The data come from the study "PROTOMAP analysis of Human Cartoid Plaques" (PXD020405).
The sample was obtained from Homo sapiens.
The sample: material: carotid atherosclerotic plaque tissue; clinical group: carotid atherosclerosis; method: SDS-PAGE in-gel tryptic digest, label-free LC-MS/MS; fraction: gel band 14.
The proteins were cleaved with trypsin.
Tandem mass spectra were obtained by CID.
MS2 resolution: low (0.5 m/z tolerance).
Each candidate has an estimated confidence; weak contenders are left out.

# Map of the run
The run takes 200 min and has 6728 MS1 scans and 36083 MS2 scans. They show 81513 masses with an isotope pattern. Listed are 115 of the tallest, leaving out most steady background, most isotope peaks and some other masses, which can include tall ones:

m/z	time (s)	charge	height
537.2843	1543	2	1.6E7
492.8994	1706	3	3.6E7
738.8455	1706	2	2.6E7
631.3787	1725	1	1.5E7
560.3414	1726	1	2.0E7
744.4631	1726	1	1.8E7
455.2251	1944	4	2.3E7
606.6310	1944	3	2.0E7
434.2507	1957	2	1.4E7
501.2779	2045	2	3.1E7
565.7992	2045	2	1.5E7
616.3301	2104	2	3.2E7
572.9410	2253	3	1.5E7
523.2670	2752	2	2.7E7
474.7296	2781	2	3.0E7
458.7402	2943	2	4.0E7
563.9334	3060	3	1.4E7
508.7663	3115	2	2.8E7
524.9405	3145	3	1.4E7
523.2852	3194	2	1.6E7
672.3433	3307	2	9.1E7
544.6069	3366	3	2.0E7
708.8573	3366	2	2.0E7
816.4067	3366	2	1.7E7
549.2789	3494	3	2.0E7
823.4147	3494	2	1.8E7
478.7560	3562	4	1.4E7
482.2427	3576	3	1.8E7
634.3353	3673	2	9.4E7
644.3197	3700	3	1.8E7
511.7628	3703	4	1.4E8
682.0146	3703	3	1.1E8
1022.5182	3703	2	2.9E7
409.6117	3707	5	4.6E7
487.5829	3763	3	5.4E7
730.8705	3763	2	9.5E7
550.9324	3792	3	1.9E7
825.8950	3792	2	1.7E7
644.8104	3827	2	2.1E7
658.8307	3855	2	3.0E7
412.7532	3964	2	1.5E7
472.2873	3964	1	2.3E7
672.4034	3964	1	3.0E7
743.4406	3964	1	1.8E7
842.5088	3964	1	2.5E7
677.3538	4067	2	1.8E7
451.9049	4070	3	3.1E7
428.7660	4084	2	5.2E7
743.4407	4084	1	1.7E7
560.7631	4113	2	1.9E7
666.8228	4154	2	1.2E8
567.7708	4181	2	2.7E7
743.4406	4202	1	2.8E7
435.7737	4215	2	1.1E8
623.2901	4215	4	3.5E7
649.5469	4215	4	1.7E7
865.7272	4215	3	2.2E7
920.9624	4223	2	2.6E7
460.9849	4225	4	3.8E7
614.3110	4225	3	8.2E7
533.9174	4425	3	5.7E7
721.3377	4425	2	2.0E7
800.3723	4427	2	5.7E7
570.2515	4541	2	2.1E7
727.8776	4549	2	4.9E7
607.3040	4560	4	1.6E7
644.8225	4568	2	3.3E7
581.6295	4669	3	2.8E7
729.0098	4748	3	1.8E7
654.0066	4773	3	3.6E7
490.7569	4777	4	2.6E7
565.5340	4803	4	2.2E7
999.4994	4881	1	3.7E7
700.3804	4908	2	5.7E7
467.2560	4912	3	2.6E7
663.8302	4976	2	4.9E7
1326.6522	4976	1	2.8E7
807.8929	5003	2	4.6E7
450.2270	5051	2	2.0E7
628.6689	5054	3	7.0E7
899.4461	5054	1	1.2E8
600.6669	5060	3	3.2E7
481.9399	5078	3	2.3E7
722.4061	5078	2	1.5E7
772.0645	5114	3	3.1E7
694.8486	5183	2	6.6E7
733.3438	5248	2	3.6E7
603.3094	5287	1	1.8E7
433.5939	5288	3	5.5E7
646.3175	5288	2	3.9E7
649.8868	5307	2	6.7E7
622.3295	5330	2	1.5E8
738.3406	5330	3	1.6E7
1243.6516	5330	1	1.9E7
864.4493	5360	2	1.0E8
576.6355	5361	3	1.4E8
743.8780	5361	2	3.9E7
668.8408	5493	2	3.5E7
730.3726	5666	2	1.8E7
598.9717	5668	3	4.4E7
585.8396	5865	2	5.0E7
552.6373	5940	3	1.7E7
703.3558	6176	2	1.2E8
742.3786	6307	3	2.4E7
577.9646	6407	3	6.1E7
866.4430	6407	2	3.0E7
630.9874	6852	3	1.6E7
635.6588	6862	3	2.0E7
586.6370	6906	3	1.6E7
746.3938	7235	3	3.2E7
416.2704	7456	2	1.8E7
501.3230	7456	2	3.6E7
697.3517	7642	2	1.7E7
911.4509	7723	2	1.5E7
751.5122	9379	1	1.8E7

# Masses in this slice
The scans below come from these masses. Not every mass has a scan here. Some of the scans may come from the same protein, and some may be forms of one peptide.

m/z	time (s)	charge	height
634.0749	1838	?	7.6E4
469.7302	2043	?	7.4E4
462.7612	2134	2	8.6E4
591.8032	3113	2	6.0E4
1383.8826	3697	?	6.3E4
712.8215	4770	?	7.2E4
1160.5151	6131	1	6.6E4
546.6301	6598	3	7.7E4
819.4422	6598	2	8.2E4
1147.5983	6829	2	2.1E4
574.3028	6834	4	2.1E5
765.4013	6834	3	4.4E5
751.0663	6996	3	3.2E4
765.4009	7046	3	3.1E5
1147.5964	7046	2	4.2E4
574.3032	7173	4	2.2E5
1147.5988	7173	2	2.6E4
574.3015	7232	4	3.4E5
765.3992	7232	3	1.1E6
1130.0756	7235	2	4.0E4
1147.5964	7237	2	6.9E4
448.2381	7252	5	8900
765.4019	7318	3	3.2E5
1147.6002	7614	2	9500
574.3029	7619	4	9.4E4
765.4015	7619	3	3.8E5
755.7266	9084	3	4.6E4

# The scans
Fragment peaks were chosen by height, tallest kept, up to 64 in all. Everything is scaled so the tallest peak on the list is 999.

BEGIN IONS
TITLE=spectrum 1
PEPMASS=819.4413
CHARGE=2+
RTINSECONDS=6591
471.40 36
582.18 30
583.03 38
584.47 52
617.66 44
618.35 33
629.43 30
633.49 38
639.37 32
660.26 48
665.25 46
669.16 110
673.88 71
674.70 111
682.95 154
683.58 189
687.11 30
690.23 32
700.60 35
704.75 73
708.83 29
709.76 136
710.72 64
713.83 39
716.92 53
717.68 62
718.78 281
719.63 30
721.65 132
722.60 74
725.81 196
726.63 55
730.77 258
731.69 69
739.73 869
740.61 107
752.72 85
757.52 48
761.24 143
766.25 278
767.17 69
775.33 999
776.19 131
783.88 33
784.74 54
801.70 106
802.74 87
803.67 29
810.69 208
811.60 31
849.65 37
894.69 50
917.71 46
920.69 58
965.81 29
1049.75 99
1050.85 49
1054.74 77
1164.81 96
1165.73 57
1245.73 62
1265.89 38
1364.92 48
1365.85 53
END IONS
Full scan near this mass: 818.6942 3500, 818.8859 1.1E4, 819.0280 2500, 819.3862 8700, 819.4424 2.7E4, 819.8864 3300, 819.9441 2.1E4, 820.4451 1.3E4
Interpretation: VLEELHKAEDSLLAA
Certainty: very high, 99%
Other contenders: -
Protein: Isoform 6 of Tropomyosin alpha-1 chain (TPM1, P09493-6)
Assignments: 775.33 = b14^2+ | 739.73 = b13^2+ | 810.69 = precursor-H2O^2+ | 682.95 = b12^2+ | 761.24 = y14-H2O^2+ | 721.65 = b6 | 1049.75 = b9 | 1164.81 = b10 | 1054.74 = y10 | 722.60 = b6 isotope | 920.69 = b8 | 1165.73 = b10 isotope | 584.47 = b5 | 1050.85 = b9 isotope | 1364.92 = b12 | 917.71 = y9 | 849.65 = b7 | 471.40 = b4 | 700.60 = y7-H2O

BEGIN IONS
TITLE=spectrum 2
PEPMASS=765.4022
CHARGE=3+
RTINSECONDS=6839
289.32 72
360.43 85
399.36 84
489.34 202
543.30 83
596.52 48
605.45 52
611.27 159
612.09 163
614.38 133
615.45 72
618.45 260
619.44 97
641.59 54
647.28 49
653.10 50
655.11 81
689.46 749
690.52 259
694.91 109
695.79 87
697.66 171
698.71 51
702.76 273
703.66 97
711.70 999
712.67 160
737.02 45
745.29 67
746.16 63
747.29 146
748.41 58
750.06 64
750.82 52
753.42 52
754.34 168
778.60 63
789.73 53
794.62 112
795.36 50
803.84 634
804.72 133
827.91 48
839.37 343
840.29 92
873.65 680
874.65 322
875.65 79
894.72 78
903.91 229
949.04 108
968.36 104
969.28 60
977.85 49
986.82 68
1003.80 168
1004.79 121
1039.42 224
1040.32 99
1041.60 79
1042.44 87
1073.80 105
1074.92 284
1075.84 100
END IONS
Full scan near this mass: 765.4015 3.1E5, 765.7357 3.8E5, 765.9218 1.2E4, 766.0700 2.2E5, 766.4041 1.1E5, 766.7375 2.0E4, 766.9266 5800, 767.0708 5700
Interpretation: VLE(cam)ELHKAEDSLLAAEEAAAK
Certainty: very low, 35%
Other contenders: (cam)-VLEELHKAEDSLLAAEEAAAK (very low, 30%); VLEE(cam)LHKAEDSLLAAEEAAAK (very low, 15%); VLEELH(cam)KAEDSLLAAEEAAAK (very low, 5%)
Protein: Isoform 6 of Tropomyosin alpha-1 chain (TPM1, P09493-6)
Assignments (top candidate): 711.70 = b12^2+ | 689.46 = y7 | 873.65 = y9 | 803.84 = b14^2+ | 839.37 = b15^2+ | 874.65 = y9 isotope | 1074.92 = b20^2+ | 618.45 = y6 | 690.52 = y7 isotope | 903.91 = b16^2+ | 1039.42 = b19^2+ | 489.34 = y5 | 1003.80 = b18^2+ | 611.27 = b10^2+ | 794.62 = b14-H2O^2+ | 694.91 = y14^2+ or y19^3+ | 1073.80 = y11 | 968.36 = b17^2+ | 619.44 = y6 isotope | 360.43 = y4 | 399.36 = b3 | 655.11 = b11^2+ | 1041.60 = y19^2+ | 894.72 = b16-H2O^2+ | 289.32 = y3 | 986.82 = y10 | 750.06 = y15-H2O^2+ | 778.60 = b6 | 641.59 = b5

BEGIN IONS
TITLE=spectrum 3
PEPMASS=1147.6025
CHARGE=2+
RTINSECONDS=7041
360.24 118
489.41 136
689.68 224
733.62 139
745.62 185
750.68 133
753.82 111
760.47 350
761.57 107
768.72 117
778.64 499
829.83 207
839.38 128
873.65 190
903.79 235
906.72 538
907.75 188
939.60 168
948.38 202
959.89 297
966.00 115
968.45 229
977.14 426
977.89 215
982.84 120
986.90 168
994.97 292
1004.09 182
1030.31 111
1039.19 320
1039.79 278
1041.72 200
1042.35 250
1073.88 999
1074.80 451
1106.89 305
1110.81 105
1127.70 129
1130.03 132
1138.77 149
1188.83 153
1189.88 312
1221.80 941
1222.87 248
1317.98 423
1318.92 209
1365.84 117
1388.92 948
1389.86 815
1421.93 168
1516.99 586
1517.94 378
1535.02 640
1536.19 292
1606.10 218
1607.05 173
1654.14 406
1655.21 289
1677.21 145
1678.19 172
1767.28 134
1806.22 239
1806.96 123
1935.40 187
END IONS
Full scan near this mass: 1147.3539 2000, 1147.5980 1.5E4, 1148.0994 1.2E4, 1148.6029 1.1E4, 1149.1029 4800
Interpretation: VLEE(cam)LHKAEDSLLAAEEAAAK
Certainty: very low, 35%
Other contenders: VLE(cam)ELHKAEDSLLAAEEAAAK (very low, 25%); VLEELH(cam)KAEDSLLAAEEAAAK (very low, 10%)
Protein: Isoform 6 of Tropomyosin alpha-1 chain (TPM1, P09493-6), if the peptide is right
Assignments (top candidate): 1073.88 = y11 | 1388.92 = y14 | 1221.80 = b10 | 1389.86 = y14 isotope | 1535.02 = b13 | 1516.99 = y15 | 906.72 = b7 | 778.64 = b6 | 1074.80 = y11 isotope | 977.14 = y18^2+ | 1317.98 = y13 | 1654.14 = y16 | 1517.94 = y15 isotope | 760.47 = y8 | 1039.19 = b19^2+ | 1106.89 = b9 | 959.89 = b8-H2O | 1536.19 = b13 isotope | 1655.21 = y16 isotope | 1222.87 = b10 isotope | 1806.22 = b16 | 903.79 = b16^2+ | 968.45 = b17^2+ or y18-H2O^2+ | 689.68 = y7 | 1606.10 = b14 | 1318.92 = y13 isotope | 1041.72 = y19^2+ | 873.65 = y9 | 907.75 = b7 isotope | 1607.05 = b14 isotope | 1678.19 = b15 isotope | 986.90 = y10 | 1421.93 = b12 | 1188.83 = y12 | 1138.77 = precursor-H2O^2+ | 1677.21 = b15 | 489.41 = y5 | 1767.28 = y17 | 750.68 = a6 | 839.38 = b15^2+ | 360.24 = y4 | 761.57 = y8 isotope

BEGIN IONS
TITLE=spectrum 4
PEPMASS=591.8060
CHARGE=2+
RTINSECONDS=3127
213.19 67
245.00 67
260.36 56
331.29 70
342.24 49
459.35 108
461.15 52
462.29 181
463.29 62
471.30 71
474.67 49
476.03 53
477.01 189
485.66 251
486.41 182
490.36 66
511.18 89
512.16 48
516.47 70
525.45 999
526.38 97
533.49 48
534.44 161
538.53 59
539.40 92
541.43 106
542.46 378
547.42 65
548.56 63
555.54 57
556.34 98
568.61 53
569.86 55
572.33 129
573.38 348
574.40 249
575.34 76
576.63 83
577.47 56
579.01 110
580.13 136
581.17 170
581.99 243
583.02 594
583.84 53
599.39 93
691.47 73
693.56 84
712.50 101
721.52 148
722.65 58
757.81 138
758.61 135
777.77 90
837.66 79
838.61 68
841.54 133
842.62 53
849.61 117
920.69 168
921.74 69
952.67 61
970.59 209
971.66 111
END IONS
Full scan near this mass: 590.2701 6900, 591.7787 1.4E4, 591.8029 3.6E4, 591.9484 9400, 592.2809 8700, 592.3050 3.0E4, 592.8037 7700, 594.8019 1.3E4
Relative to scan 1, this peptide measures about 455.27 Da lighter. The peaks in common include scan 1's b4, b6, b7 and b8. Shifted by that mass: that scan's y9 to 462.29 (y4 here), y10 to 599.39 (y5 here).
Interpretation: VLEELHKAED
Certainty: very high, 99%
Other contenders: -
Protein: Isoform 6 of Tropomyosin alpha-1 chain (TPM1, P09493-6)
Assignments: 525.45 = b9^2+ | 583.02 = precursor-H2O^2+ | 542.46 = y9^2+ | 970.59 = y8 | 477.01 = y8-H2O^2+ | 462.29 = y4 | 920.69 = b8 | 721.52 = b6 | 841.54 = y7 | 849.61 = b7 | 971.66 = y8 isotope | 712.50 = y6 | 599.39 = y5 | 693.56 = a6 | 471.30 = b4 | 921.74 = b8 isotope | 213.19 = b2 | 463.29 = y4 isotope | 722.65 = b6 isotope | 842.62 = y7 isotope | 342.24 = b3

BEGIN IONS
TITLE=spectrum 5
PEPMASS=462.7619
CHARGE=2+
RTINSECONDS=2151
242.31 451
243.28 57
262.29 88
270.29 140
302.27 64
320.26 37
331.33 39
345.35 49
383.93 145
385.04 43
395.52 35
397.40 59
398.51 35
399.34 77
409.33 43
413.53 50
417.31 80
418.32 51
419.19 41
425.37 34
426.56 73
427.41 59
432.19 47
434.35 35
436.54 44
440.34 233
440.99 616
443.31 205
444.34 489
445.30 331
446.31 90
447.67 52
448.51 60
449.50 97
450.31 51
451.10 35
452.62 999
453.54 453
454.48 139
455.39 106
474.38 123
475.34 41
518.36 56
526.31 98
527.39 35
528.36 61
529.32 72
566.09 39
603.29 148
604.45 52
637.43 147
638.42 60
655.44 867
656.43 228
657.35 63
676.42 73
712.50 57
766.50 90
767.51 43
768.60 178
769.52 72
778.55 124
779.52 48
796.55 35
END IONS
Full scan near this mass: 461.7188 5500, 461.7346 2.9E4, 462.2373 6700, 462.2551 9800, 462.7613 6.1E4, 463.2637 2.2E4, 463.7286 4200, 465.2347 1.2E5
Interpretation: (cam)-VLEELHK
Certainty: low, 50%
Other contenders: -
Protein: Isoform 6 of Tropomyosin alpha-1 chain (TPM1, P09493-6), if the peptide is right
Assignments: 655.44 = y5 | 242.31 = a2 | 656.43 = y5 isotope | 768.60 = y6 | 637.43 = y5-H2O | 270.29 = b2 | 778.55 = b6 | 526.31 = y4 | 399.34 = b3 | 769.52 = y6 isotope | 528.36 = b4 | 397.40 = y3 | 779.52 = b6 isotope | 527.39 = y4 isotope

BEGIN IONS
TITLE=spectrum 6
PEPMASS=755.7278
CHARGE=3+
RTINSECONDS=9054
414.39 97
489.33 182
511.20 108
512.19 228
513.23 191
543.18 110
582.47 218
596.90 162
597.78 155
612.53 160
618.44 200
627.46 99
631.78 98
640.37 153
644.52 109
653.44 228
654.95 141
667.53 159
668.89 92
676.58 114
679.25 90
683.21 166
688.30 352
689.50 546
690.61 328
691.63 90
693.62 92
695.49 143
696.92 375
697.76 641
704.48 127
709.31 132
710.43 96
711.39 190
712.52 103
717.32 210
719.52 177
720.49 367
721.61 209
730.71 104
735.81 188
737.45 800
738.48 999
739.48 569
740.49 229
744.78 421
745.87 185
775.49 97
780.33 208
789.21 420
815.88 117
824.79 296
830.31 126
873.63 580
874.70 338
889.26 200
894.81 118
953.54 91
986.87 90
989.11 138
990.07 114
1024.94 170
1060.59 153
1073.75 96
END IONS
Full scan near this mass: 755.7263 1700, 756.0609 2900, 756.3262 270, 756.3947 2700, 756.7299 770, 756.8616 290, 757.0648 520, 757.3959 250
Interpretation: (fo)-VLEELHKAEDSLLAAEEAAAK
Certainty: low, 55%
Other contenders: VLEELHKAEDS(fo)LLAAEEAAAK (very low, 10%); VLEELHK(fo)AEDSLLAAEEAAAK (very low, 5%)
Protein: Isoform 6 of Tropomyosin alpha-1 chain (TPM1, P09493-6), if the peptide is right
Assignments (top candidate): 873.63 = y9 | 689.50 = y7 | 789.21 = b14^2+ | 696.92 = b12^2+ | 874.70 = y9 isotope | 824.79 = b15^2+ | 618.44 = y6 | 889.26 = b16^2+ | 489.33 = y5 | 1024.94 = b19^2+ | 596.90 = b10^2+ | 612.53 = b5 | 640.37 = b11^2+ | 989.11 = b18^2+ | 1073.75 = y11 | 953.54 = b17^2+

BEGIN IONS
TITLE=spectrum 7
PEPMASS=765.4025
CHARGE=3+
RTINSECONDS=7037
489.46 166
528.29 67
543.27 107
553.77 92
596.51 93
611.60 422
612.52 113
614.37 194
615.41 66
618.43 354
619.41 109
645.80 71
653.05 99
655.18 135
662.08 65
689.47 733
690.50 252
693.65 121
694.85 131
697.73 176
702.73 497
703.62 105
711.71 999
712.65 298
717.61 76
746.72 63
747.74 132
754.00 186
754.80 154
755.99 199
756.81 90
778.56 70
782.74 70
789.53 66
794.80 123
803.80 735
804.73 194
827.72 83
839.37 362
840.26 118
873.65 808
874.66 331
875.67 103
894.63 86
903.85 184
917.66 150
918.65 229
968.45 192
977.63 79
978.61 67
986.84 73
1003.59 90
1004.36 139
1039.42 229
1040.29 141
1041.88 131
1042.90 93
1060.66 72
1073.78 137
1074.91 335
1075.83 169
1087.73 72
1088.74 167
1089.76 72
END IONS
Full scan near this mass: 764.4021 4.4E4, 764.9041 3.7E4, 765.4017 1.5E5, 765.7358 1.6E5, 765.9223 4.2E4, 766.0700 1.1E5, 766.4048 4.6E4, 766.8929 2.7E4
Interpretation: VLEE(cam)LHKAEDSLLAAEEAAAK
Certainty: very low, 25%
Other contenders: VLE(cam)ELHKAEDSLLAAEEAAAK (very low, 25%); (cam)-VLEELHKAEDSLLAAEEAAAK (very low, 15%)
Protein: Isoform 6 of Tropomyosin alpha-1 chain (TPM1, P09493-6), if the peptide is right
Assignments (top candidate): 711.71 = b12^2+ | 873.65 = y9 | 803.80 = b14^2+ | 689.47 = y7 | 702.73 = b12-H2O^2+ | 611.60 = b10^2+ | 839.37 = b15^2+ | 618.43 = y6 | 1074.91 = b20^2+ | 874.66 = y9 isotope | 690.50 = y7 isotope | 1039.42 = b19^2+ | 903.85 = b16^2+ | 1088.74 = b9-H2O | 489.46 = y5 | 1073.78 = y11 | 655.18 = b11^2+ | 694.85 = y14^2+ or y19^3+ | 1041.88 = y19^2+ | 619.41 = y6 isotope | 1003.59 = b18^2+ | 827.72 = y16^2+ | 977.63 = b8 | 986.84 = y10 | 778.56 = b6 | 528.29 = b4

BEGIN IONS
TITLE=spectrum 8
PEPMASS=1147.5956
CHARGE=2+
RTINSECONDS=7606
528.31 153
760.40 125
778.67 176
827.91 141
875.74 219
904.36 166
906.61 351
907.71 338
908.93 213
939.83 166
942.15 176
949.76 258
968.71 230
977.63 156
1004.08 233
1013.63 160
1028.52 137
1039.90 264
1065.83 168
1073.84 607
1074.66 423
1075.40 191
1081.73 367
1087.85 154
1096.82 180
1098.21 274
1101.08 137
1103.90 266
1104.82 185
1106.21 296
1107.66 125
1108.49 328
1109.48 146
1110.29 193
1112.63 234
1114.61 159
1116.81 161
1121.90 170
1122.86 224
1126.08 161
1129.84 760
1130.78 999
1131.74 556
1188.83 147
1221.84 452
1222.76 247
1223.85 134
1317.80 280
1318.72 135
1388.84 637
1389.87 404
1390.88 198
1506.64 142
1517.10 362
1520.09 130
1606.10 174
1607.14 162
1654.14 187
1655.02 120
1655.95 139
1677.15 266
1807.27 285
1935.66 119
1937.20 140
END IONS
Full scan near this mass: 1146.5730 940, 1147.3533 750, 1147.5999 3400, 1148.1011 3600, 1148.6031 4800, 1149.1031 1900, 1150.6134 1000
Interpretation: VLEE(cam)LHKAEDSLLAAEEAAAK
Certainty: low, 40%
Other contenders: VLE(cam)ELHKAEDSLLAAEEAAAK (very low, 25%); VLEELH(cam)KAEDSLLAAEEAAAK (very low, 5%); (cam)-VLEELHKAEDSLLAAEEAAAK (very low, 5%)
Protein: Isoform 6 of Tropomyosin alpha-1 chain (TPM1, P09493-6), if the peptide is right
Assignments (top candidate): 1388.84 = y14 | 1073.84 = y11 | 1221.84 = b10 | 1074.66 = y11 isotope | 1389.87 = y14 isotope | 1517.10 = y15 | 906.61 = b7 | 1317.80 = y13 | 1098.21 = y20^2+ | 1677.15 = b15 | 949.76 = a8 | 1222.76 = b10 isotope | 1654.14 = y16 | 778.67 = b6 | 1606.10 = b14 | 1607.14 = b14 isotope | 977.63 = b8 | 528.31 = b4 | 1188.83 = y12 | 827.91 = y16^2+ | 1318.72 = y13 isotope | 760.40 = y8 | 1655.02 = y16 isotope

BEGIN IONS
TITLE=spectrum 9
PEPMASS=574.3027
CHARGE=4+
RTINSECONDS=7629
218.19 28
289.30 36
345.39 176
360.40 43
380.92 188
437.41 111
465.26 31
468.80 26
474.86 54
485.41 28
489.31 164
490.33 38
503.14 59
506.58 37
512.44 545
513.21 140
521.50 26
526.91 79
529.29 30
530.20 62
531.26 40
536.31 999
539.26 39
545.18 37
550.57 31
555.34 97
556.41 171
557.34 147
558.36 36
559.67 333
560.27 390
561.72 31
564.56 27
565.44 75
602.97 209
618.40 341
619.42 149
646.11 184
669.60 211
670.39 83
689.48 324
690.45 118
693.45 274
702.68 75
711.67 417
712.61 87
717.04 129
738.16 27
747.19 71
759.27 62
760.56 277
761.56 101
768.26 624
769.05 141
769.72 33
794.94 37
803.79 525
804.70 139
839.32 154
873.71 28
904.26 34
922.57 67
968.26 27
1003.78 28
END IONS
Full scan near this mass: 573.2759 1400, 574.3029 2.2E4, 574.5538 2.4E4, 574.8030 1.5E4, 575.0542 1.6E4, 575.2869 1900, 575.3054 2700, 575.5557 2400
Interpretation: (cam)-VLEELHKAEDSLLAAEEAAAK
Certainty: very low, 15%
Other contenders: VLE(cam)ELHKAEDSLLAAEEAAAK (very low, 15%); VLEE(cam)LHKAEDSLLAAEEAAAK (very low, 15%); VLEELH(cam)KAEDSLLAAEEAAAK (very low, 10%)
Protein: Isoform 6 of Tropomyosin alpha-1 chain (TPM1, P09493-6), if the peptide is right
Assignments (top candidate): 536.31 = b14^3+ | 768.26 = b13^2+ | 512.44 = b13^3+ | 803.79 = b14^2+ | 711.67 = b12^2+ | 618.40 = y6 | 689.48 = y7 | 760.56 = y8 | 693.45 = b19^3+ | 669.60 = b18^3+ | 380.92 = y8^2+ or b6-H2O^2+ | 646.11 = b11-H2O^2+ or b17^3+ | 345.39 = y7^2+ | 489.31 = y5 | 839.32 = b15^2+ | 619.42 = y6 isotope | 717.04 = b20^3+ | 690.45 = y7 isotope | 761.56 = y8 isotope | 360.40 = y4 | 490.33 = y5 isotope | 289.30 = y3 | 1003.78 = b18^2+ | 218.19 = y2 | 873.71 = y9 | 968.26 = b17^2+

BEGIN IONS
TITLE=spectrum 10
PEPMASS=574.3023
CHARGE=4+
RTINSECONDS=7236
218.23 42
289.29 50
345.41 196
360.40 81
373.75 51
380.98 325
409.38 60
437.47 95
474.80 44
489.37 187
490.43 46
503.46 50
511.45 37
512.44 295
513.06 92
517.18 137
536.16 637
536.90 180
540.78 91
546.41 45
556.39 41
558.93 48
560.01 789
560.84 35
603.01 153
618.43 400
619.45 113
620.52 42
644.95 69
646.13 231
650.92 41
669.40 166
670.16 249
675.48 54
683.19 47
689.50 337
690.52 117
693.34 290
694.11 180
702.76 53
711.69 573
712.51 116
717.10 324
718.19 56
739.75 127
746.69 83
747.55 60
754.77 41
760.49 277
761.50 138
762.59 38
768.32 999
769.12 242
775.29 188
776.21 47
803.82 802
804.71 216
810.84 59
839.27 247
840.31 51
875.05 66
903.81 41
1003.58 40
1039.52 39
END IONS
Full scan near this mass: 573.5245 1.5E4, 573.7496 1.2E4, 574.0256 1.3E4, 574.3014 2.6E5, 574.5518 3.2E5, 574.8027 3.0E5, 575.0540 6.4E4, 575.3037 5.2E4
Interpretation: VLE(cam)ELHKAEDSLLAAEEAAAK
Certainty: very low, 15%
Other contenders: VLEE(cam)LHKAEDSLLAAEEAAAK (very low, 15%); VLEELHKAED(cam)SLLAAEEAAAK (very low, 15%); VLEELHKAE(cam)DSLLAAEEAAAK (very low, 10%)
Protein: Isoform 6 of Tropomyosin alpha-1 chain (TPM1, P09493-6), if the peptide is right
Assignments (top candidate): 768.32 = b13^2+ | 803.82 = b14^2+ | 560.01 = b15^3+ | 536.16 = b14^3+ | 711.69 = b12^2+ | 618.43 = y6 | 689.50 = y7 | 380.98 = y8^2+ | 717.10 = b20^3+ | 512.44 = b13^3+ | 693.34 = b19^3+ | 760.49 = y8 | 839.27 = b15^2+ | 646.13 = b11-H2O^2+ or b17^3+ | 345.41 = y7^2+ | 489.37 = y5 | 761.50 = y8 isotope | 690.52 = y7 isotope | 619.45 = y6 isotope | 360.40 = y4 | 289.29 = y3 | 490.43 = y5 isotope | 218.23 = y2 | 903.81 = b16^2+ | 1003.58 = b18^2+

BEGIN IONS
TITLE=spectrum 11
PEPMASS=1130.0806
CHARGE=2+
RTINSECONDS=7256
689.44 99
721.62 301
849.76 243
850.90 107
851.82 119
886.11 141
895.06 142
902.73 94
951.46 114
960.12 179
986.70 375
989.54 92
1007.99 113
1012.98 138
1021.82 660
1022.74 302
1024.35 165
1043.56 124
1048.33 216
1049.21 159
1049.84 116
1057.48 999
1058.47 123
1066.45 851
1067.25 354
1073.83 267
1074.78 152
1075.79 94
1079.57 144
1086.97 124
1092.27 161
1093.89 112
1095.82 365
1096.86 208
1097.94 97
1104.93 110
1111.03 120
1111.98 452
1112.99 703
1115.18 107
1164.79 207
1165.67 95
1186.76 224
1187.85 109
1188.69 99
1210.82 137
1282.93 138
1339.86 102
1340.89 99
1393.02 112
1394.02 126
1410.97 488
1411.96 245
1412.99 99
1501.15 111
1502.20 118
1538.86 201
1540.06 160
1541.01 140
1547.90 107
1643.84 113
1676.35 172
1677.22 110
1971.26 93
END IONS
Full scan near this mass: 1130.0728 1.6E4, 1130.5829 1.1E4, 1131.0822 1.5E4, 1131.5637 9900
Relative to scan 1, the neutral mass is about 621.28 Da heavier. Shared peaks include scan 1's b6, b7 and b9. Moved by the same mass: scan 1's y9 to 1538.86 (y15 here).
Interpretation: VLEELHKAEDSLLAAEEAAAK + a sodium ion in place of a proton (+21.982 Da) (site open)
Certainty: high, 90%
Other contenders: -
Protein: Isoform 6 of Tropomyosin alpha-1 chain (TPM1, P09493-6)
Assignments: 1057.48 = b20^2+ | 1021.82 = b19^2+ or a9 | 1410.97 = y14 | 986.70 = y10 | 721.62 = b6 | 1073.83 = y11 | 1411.96 = y14 isotope | 849.76 = b7 | 1186.76 = b10 | 1538.86 = y15 | 1024.35 = y19^2+ | 1540.06 = y15 isotope | 1074.78 = y11 isotope | 895.06 = y17^2+ | 886.11 = b16^2+ or y17-H2O^2+ | 1210.82 = y12 | 1049.84 = b9 | 1187.85 = b10 isotope | 850.90 = b7 isotope | 1339.86 = y13 | 1340.89 = y13 isotope | 689.44 = y7 | 902.73 = b8-H2O | 1971.26 = b18

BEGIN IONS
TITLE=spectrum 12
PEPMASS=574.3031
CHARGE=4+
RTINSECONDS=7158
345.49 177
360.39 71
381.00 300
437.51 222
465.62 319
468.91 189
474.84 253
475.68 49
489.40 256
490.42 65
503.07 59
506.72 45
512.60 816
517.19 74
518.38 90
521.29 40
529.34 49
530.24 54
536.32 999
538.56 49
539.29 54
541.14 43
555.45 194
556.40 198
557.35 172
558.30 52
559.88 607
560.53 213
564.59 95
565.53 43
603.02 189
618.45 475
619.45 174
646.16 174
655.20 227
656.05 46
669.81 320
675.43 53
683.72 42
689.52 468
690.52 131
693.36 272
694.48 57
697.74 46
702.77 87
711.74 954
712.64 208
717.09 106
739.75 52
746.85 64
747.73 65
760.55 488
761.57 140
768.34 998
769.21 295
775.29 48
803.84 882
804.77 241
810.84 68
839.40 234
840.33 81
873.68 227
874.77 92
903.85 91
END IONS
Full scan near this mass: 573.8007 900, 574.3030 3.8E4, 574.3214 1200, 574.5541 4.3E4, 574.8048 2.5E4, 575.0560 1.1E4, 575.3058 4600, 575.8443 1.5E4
Interpretation: no peptide assigned

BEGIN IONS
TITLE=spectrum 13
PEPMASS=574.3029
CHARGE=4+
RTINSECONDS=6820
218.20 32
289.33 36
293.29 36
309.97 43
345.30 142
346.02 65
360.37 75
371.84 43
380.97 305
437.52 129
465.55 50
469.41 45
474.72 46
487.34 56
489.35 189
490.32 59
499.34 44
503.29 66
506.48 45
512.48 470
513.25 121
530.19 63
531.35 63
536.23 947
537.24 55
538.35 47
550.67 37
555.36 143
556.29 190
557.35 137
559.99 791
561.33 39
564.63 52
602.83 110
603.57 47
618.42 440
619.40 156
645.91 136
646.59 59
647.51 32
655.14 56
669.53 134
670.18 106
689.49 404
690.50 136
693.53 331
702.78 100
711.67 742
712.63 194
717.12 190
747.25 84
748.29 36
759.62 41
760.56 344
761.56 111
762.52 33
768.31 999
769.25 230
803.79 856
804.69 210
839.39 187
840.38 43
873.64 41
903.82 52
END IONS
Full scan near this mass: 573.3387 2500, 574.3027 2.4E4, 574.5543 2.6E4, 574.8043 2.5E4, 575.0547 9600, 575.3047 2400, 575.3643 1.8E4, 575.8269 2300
Interpretation: VLEELHKAED(cam)SLLAAEEAAAK
Certainty: very low, 15%
Other contenders: VLE(cam)ELHKAEDSLLAAEEAAAK (very low, 10%); VLEE(cam)LHKAEDSLLAAEEAAAK (very low, 10%); VLEELH(cam)KAEDSLLAAEEAAAK (very low, 10%)
Protein: Isoform 6 of Tropomyosin alpha-1 chain (TPM1, P09493-6), if the peptide is right
Assignments (top candidate): 768.31 = b13^2+ | 536.23 = b14^3+ | 803.79 = b14^2+ | 559.99 = b15^3+ | 711.67 = b12^2+ | 512.48 = b13^3+ | 618.42 = y6 | 689.49 = y7 | 760.56 = y8 | 380.97 = y8^2+ | 717.12 = b20^3+ | 489.35 = y5 | 839.39 = b15^2+ | 619.40 = y6 isotope | 345.30 = y7^2+ | 690.50 = y7 isotope | 669.53 = b18^3+ | 437.52 = y9^2+ | 761.56 = y8 isotope | 360.37 = y4 | 490.32 = y5 isotope | 655.14 = b11^2+ | 873.64 = y9 | 289.33 = y3 | 218.20 = y2

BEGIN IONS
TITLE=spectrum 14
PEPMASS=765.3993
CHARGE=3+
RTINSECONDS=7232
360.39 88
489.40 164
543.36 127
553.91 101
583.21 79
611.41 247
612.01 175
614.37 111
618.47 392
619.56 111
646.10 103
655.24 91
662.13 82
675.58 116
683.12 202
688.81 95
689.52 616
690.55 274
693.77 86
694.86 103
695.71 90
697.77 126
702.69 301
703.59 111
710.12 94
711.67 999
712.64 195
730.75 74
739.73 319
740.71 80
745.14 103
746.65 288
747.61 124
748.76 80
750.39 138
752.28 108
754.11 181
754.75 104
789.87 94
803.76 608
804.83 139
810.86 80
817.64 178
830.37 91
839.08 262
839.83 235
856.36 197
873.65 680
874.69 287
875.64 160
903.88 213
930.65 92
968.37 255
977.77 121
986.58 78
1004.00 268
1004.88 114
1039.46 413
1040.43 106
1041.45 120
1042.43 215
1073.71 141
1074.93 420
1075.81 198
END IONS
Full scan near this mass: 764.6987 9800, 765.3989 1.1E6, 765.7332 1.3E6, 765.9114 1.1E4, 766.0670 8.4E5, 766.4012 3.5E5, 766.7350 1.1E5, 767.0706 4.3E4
Interpretation: VLEELH(cam)KAEDSLLAAEEAAAK
Certainty: very low, 20%
Other contenders: VLEELHKAE(cam)DSLLAAEEAAAK (very low, 15%); VLE(cam)ELHKAEDSLLAAEEAAAK (very low, 10%); VLEE(cam)LHKAEDSLLAAEEAAAK (very low, 10%)
Protein: Isoform 6 of Tropomyosin alpha-1 chain (TPM1, P09493-6), if the peptide is right
Assignments (top candidate): 711.67 = b12^2+ | 873.65 = y9 | 689.52 = y7 | 803.76 = b14^2+ | 1074.93 = b20^2+ | 1039.46 = b19^2+ | 618.47 = y6 | 702.69 = b12-H2O^2+ | 874.69 = y9 isotope | 690.55 = y7 isotope | 839.08 = b15^2+ | 968.37 = b17^2+ or y18-H2O^2+ | 611.41 = b10^2+ | 903.88 = b16^2+ or y17-H2O^2+ | 856.36 = y16^2+ | 489.40 = y5 | 1073.71 = y11 | 619.56 = y6 isotope | 655.24 = b11^2+ | 360.39 = y4 | 986.58 = y10

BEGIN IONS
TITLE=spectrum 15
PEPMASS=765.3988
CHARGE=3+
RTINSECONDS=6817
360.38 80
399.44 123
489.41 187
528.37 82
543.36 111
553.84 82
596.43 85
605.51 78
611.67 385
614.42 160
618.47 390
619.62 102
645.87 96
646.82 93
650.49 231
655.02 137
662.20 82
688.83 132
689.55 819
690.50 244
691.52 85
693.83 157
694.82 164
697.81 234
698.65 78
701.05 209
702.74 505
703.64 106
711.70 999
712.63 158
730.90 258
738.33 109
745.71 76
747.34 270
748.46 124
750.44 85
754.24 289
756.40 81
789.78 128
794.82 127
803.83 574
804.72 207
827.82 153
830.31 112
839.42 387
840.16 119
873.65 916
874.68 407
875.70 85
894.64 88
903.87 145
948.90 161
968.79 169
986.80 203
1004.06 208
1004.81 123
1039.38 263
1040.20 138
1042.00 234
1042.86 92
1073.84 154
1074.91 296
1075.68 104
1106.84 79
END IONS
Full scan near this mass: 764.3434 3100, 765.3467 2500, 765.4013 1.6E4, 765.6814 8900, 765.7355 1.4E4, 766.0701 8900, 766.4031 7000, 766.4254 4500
Interpretation: VLE(cam)ELHKAEDSLLAAEEAAAK
Certainty: low, 45%
Other contenders: (cam)-VLEELHKAEDSLLAAEEAAAK (very low, 30%); VLEE(cam)LHKAEDSLLAAEEAAAK (very low, 10%)
Protein: Isoform 6 of Tropomyosin alpha-1 chain (TPM1, P09493-6)
Assignments (top candidate): 711.70 = b12^2+ | 873.65 = y9 | 689.55 = y7 | 803.83 = b14^2+ | 702.74 = b12-H2O^2+ | 874.68 = y9 isotope | 618.47 = y6 | 839.42 = b15^2+ | 611.67 = b10^2+ | 1074.91 = b20^2+ | 1039.38 = b19^2+ | 690.50 = y7 isotope | 1042.00 = y19^2+ | 986.80 = y10 | 489.41 = y5 | 948.90 = y18^2+ | 827.82 = y16^2+ | 903.87 = b16^2+ | 655.02 = b11^2+ | 399.44 = b3 | 619.62 = y6 isotope | 528.37 = b4 | 360.38 = y4 | 1106.84 = b9

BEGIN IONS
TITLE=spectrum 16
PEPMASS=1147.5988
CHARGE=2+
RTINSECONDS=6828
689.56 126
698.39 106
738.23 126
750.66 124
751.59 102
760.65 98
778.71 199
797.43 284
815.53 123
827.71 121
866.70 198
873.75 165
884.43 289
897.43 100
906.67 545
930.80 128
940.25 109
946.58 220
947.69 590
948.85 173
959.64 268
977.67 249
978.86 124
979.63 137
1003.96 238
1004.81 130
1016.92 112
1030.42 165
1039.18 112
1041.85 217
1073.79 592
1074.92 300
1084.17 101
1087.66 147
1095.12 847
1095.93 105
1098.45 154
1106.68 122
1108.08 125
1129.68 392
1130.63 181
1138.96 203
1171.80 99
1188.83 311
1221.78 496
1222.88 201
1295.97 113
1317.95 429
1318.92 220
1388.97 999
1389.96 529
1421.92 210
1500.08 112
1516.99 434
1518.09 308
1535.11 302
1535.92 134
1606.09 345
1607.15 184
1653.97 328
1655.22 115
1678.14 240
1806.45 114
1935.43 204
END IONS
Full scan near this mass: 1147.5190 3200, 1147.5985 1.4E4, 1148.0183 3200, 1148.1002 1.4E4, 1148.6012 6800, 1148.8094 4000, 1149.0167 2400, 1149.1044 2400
Interpretation: unknown

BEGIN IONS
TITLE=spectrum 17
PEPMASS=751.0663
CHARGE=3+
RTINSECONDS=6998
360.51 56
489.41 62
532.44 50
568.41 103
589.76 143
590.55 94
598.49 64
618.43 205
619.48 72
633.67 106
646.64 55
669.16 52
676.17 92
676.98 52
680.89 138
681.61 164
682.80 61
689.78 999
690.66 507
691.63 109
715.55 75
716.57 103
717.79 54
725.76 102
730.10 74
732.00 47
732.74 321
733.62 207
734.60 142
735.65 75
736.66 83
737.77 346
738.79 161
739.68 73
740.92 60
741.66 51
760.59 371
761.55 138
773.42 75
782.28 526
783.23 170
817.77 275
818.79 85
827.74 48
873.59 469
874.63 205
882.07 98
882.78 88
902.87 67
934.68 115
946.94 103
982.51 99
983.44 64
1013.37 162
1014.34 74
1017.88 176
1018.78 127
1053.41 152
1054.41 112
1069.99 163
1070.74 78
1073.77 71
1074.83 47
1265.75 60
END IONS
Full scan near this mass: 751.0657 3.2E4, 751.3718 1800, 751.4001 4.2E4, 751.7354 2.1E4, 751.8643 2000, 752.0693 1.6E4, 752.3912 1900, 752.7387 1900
Interpretation: none found

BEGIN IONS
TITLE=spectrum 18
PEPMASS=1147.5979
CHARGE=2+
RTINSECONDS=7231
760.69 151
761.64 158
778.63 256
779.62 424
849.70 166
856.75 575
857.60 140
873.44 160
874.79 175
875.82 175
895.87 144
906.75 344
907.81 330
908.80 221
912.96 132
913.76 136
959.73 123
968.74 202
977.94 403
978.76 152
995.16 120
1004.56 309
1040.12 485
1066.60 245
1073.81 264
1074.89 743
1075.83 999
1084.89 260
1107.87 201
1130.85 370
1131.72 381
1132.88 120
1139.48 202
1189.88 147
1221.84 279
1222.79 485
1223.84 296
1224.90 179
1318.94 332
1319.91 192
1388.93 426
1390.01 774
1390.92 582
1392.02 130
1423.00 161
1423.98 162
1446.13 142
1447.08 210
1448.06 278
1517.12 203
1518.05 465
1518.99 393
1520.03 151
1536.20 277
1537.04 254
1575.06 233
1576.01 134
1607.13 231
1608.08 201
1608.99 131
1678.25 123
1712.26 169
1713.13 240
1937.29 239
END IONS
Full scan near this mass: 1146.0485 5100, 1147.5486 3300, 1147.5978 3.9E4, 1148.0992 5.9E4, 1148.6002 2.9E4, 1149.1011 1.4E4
Interpretation: VLEELH(cam)KAEDSLLAAEEAAAK
Certainty: very low, 10%
Other contenders: VLE(cam)ELHKAEDSLLAAEEAAAK (very low, 10%); VLEE(cam)LHKAEDSLLAAEEAAAK (very low, 10%)
Protein: Isoform 6 of Tropomyosin alpha-1 chain (TPM1, P09493-6), if the peptide is right
Assignments (top candidate): 1074.89 = b20^2+ | 1388.93 = y14 | 906.75 = b7 | 1221.84 = b10 | 1073.81 = y11 | 778.63 = b6 | 1517.12 = y15 or b13-H2O | 760.69 = b6-H2O or y8 | 912.96 = y17^2+ | 959.73 = b8-H2O

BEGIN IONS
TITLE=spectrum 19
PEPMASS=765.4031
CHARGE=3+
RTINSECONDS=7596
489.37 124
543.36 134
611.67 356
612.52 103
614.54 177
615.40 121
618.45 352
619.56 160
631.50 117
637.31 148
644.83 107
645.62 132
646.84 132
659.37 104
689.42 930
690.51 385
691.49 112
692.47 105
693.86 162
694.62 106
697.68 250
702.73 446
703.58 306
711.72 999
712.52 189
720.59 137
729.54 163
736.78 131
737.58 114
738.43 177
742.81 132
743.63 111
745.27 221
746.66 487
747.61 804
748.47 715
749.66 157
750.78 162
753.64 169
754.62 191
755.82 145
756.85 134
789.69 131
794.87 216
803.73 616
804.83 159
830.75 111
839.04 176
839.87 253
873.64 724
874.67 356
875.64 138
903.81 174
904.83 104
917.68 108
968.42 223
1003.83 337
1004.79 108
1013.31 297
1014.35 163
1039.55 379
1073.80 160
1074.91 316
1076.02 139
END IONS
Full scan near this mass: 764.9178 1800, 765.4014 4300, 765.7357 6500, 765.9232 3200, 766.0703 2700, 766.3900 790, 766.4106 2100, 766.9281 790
Interpretation: (cam)-VLEELHKAEDSLLAAEEAAAK
Certainty: very low, 20%
Other contenders: VLE(cam)ELHKAEDSLLAAEEAAAK (very low, 10%); VLEE(cam)LHKAEDSLLAAEEAAAK (very low, 10%); VLEELH(cam)KAEDSLLAAEEAAAK (very low, 10%)
Protein: Isoform 6 of Tropomyosin alpha-1 chain (TPM1, P09493-6), if the peptide is right
Assignments (top candidate): 711.72 = b12^2+ | 689.42 = y7 | 873.64 = y9 | 803.73 = b14^2+ | 690.51 = y7 isotope | 611.67 = b10^2+ | 874.67 = y9 isotope | 618.45 = y6 | 1003.83 = b18^2+ | 1074.91 = b20^2+ | 1013.31 = y19^2+ | 968.42 = b17^2+ | 839.04 = b15^2+ | 903.81 = b16^2+ | 619.56 = y6 isotope | 1073.80 = y11 | 489.37 = y5 | 659.37 = y13^2+

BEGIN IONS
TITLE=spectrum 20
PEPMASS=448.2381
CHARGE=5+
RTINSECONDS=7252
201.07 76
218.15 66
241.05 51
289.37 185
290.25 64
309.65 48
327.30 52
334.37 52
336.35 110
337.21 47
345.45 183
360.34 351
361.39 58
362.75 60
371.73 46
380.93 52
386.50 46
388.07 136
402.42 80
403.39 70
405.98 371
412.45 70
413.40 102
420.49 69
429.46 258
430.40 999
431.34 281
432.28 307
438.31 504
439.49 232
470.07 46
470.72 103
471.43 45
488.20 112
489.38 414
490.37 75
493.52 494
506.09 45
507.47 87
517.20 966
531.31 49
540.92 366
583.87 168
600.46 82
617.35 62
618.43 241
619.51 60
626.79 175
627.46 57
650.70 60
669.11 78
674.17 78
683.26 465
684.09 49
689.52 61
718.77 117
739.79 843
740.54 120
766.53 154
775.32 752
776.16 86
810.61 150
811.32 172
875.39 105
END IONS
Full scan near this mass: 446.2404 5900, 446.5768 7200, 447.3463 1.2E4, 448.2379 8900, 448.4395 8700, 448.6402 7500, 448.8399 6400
Against scan 1, the neutral mass is about 599.29 Da heavier. Shared peaks include scan 1's b12^2+, b13^2+ and b14^2+.
Interpretation: VLEELHKAEDSLLAAEEAAAK
Certainty: very high, 99%
Other contenders: -
Protein: Isoform 6 of Tropomyosin alpha-1 chain (TPM1, P09493-6)
Assignments: 517.20 = b14^3+ | 739.79 = b13^2+ | 775.32 = b14^2+ | 683.26 = b12^2+ | 489.38 = y5 | 540.92 = b15^3+ | 360.34 = y4 | 618.43 = y6 | 289.37 = y3 | 345.45 = y7^2+ | 583.87 = b16^3+ or y17-H2O^3+ | 810.61 = b15^2+ | 875.39 = b16^2+ or y17-H2O^2+ | 600.46 = y6-H2O | 490.37 = y5 isotope | 689.52 = y7 | 619.51 = y6 isotope | 380.93 = y8^2+

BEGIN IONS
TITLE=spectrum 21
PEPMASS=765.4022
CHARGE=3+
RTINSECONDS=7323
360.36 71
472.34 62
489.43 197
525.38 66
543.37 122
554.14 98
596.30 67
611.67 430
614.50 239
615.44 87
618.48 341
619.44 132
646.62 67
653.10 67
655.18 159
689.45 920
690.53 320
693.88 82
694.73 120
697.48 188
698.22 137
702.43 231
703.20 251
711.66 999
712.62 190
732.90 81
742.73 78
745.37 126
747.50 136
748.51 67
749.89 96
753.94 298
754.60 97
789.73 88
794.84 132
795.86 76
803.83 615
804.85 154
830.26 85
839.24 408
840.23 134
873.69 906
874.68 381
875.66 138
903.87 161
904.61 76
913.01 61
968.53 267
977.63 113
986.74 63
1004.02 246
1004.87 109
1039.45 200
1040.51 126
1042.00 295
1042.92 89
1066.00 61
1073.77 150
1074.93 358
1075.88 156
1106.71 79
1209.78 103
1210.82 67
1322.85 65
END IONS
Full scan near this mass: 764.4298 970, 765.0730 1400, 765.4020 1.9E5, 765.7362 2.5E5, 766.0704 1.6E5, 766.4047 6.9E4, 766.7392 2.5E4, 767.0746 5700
Interpretation: VLE(cam)ELHKAEDSLLAAEEAAAK
Certainty: very low, 15%
Other contenders: VLEE(cam)LHKAEDSLLAAEEAAAK (very low, 15%); VLEELH(cam)KAEDSLLAAEEAAAK (very low, 15%); VLEELHKAED(cam)SLLAAEEAAAK (very low, 10%)
Protein: Isoform 6 of Tropomyosin alpha-1 chain (TPM1, P09493-6), if the peptide is right
Assignments (top candidate): 711.66 = b12^2+ | 689.45 = y7 | 873.69 = y9 | 803.83 = b14^2+ | 611.67 = b10^2+ | 839.24 = b15^2+ | 874.68 = y9 isotope | 1074.93 = b20^2+ | 618.48 = y6 | 690.53 = y7 isotope | 1042.00 = y19^2+ | 1039.45 = b19^2+ | 489.43 = y5 | 903.87 = b16^2+ | 655.18 = b11^2+ | 1073.77 = y11 | 619.44 = y6 isotope | 977.63 = b8 | 830.26 = b15-H2O^2+ | 1106.71 = b9 | 360.36 = y4 | 986.74 = y10 | 472.34 = y5-NH3

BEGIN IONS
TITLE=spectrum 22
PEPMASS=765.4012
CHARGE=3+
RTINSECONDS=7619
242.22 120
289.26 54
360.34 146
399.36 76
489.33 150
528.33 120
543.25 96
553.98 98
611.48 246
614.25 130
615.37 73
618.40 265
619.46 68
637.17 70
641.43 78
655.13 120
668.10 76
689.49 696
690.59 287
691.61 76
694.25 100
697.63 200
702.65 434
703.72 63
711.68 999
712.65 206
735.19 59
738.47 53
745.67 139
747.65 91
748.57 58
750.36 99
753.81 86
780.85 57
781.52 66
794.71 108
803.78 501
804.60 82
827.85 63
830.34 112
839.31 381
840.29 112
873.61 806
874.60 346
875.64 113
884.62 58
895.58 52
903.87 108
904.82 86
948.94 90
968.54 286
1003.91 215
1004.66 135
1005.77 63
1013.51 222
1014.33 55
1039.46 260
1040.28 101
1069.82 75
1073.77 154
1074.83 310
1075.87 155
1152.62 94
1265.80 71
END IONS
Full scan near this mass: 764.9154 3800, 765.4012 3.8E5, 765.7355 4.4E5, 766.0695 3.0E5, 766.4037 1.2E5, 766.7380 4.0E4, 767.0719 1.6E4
Against scan 20, this peptide measures about 57.03 Da heavier. Shared peaks include that scan's y3, y4, y5, y6 and y7. Shifted by that mass, divided by the ion's charge: scan 20's b12^2+ to 711.68, b14^2+ to 803.78, b15^2+ to 839.31.
Interpretation: (cam)-VLEELHKAEDSLLAAEEAAAK
Certainty: moderate, 70%
Other contenders: VLE(cam)ELHKAEDSLLAAEEAAAK (very low, 15%)
Protein: Isoform 6 of Tropomyosin alpha-1 chain (TPM1, P09493-6)
Assignments (top candidate): 711.68 = b12^2+ | 873.61 = y9 | 689.49 = y7 | 803.78 = b14^2+ | 702.65 = b12-H2O^2+ | 839.31 = b15^2+ | 874.60 = y9 isotope | 1074.83 = b20^2+ | 690.59 = y7 isotope | 618.40 = y6 | 1039.46 = b19^2+ | 611.48 = b10^2+ | 1003.91 = b18^2+ | 1073.77 = y11 | 489.33 = y5 | 360.34 = y4 | 242.22 = a2 | 528.33 = b4 | 655.13 = b11^2+ | 903.87 = b16^2+ | 794.71 = b14-H2O^2+ | 553.98 = b9^2+ | 948.94 = y18^2+ | 641.43 = b5 | 399.36 = b3 | 1069.82 = y20^2+ | 619.46 = y6 isotope | 827.85 = y16^2+ | 289.26 = y3

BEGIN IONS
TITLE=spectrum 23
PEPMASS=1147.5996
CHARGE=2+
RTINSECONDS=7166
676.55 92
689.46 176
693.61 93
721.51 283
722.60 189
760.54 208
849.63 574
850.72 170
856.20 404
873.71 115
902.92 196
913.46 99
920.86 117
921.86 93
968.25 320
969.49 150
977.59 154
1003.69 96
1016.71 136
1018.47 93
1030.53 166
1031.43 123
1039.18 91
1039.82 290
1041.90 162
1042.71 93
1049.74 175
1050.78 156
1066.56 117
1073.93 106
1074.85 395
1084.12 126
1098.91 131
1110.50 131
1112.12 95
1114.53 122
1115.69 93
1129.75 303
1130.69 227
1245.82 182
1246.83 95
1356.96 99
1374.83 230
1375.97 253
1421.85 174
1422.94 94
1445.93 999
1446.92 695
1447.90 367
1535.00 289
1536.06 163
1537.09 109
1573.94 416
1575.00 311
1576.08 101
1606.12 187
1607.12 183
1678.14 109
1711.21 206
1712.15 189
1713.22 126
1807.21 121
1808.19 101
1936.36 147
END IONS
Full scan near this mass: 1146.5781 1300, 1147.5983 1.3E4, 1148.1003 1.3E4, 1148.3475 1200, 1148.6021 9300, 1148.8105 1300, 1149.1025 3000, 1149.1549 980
Compared with scan 11, this peptide measures about 35.04 Da heavier. Recurring here: scan 11's b6, b7, b9 and y7. Moved by the same mass, divided by the ion's charge: that scan's b20^2+ to 1074.85, y12 to 1245.82, y13 to 1374.83, y14 to 1445.93, y15 to 1573.94.
Interpretation: VLEELHKAED(cam)SLLAAEEAAAK
Certainty: low, 60%
Other contenders: -
Protein: Isoform 6 of Tropomyosin alpha-1 chain (TPM1, P09493-6), if the peptide is right
Assignments: 1445.93 = y14 | 1446.92 = y14 isotope | 849.63 = b7 | 1573.94 = y15 | 856.20 = y16^2+ | 1074.85 = b20^2+ | 968.25 = b17^2+ or y18-H2O^2+ | 1575.00 = y15 isotope | 1535.00 = b13 | 721.51 = b6 | 1374.83 = y13 | 760.54 = y8 | 1606.12 = b14 | 1607.12 = b14 isotope | 1245.82 = y12 | 689.46 = y7 | 1049.74 = b9 | 1421.85 = b12 | 850.72 = b7 isotope | 1536.06 = b13 isotope | 1041.90 = y19^2+ | 873.71 = y9 | 1003.69 = b18^2+ | 1246.83 = y12 isotope | 1422.94 = b12 isotope | 693.61 = a6 | 1039.18 = b19^2+

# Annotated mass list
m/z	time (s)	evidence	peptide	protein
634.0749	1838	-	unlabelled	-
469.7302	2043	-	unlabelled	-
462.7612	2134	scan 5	(cam)-VLEELHK (uncertain)	TPM1, if the peptide is right
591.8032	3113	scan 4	VLEELHKAED	TPM1
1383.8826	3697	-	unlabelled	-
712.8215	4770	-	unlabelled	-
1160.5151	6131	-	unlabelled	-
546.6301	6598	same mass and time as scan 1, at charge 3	VLEELHKAEDSLLAA	TPM1
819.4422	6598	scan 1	VLEELHKAEDSLLAA	TPM1
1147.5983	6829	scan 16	unlabelled	-
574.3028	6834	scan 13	VLEELHKAED(cam)SLLAAEEAAAK (only a guess)	TPM1, if the peptide is right
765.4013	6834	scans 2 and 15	VLE(cam)ELHKAEDSLLAAEEAAAK (site uncertain)	TPM1
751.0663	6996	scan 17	unlabelled	-
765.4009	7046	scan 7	VLEE(cam)LHKAEDSLLAAEEAAAK (only a guess)	TPM1, if the peptide is right
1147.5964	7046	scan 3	VLEE(cam)LHKAEDSLLAAEEAAAK (only a guess)	TPM1, if the peptide is right
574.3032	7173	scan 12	unlabelled	-
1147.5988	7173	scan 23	VLEELHKAED(cam)SLLAAEEAAAK (uncertain)	TPM1, if the peptide is right
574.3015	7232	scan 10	VLE(cam)ELHKAEDSLLAAEEAAAK (only a guess)	TPM1, if the peptide is right
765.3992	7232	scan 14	VLEELH(cam)KAEDSLLAAEEAAAK (only a guess)	TPM1, if the peptide is right
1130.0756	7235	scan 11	VLEELHKAEDSLLAAEEAAAK plus a sodium ion in place of a proton (+21.982 Da), site not determined	TPM1
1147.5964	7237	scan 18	VLEELH(cam)KAEDSLLAAEEAAAK (only a guess)	TPM1, if the peptide is right
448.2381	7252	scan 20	VLEELHKAEDSLLAAEEAAAK	TPM1
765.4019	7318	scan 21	VLE(cam)ELHKAEDSLLAAEEAAAK (only a guess)	TPM1, if the peptide is right
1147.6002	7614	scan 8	VLEE(cam)LHKAEDSLLAAEEAAAK (only a guess)	TPM1, if the peptide is right
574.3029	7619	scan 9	(cam)-VLEELHKAEDSLLAAEEAAAK (only a guess)	TPM1, if the peptide is right
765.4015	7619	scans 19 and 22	(cam)-VLEELHKAEDSLLAAEEAAAK (site uncertain)	TPM1
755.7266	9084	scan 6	(fo)-VLEELHKAEDSLLAAEEAAAK (uncertain)	TPM1, if the peptide is right

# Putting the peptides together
- Scans 1, 2, 4, 11, 15, 20 and 22: 3 peptides of Isoform 6 of Tropomyosin alpha-1 chain (TPM1, P09493-6). These scans cover residues 60-80 of its 284 residues. Scans 3, 5, 6, 7, 8, 9, 10, 13, 14, 18, 19, 21 and 23 may belong here too.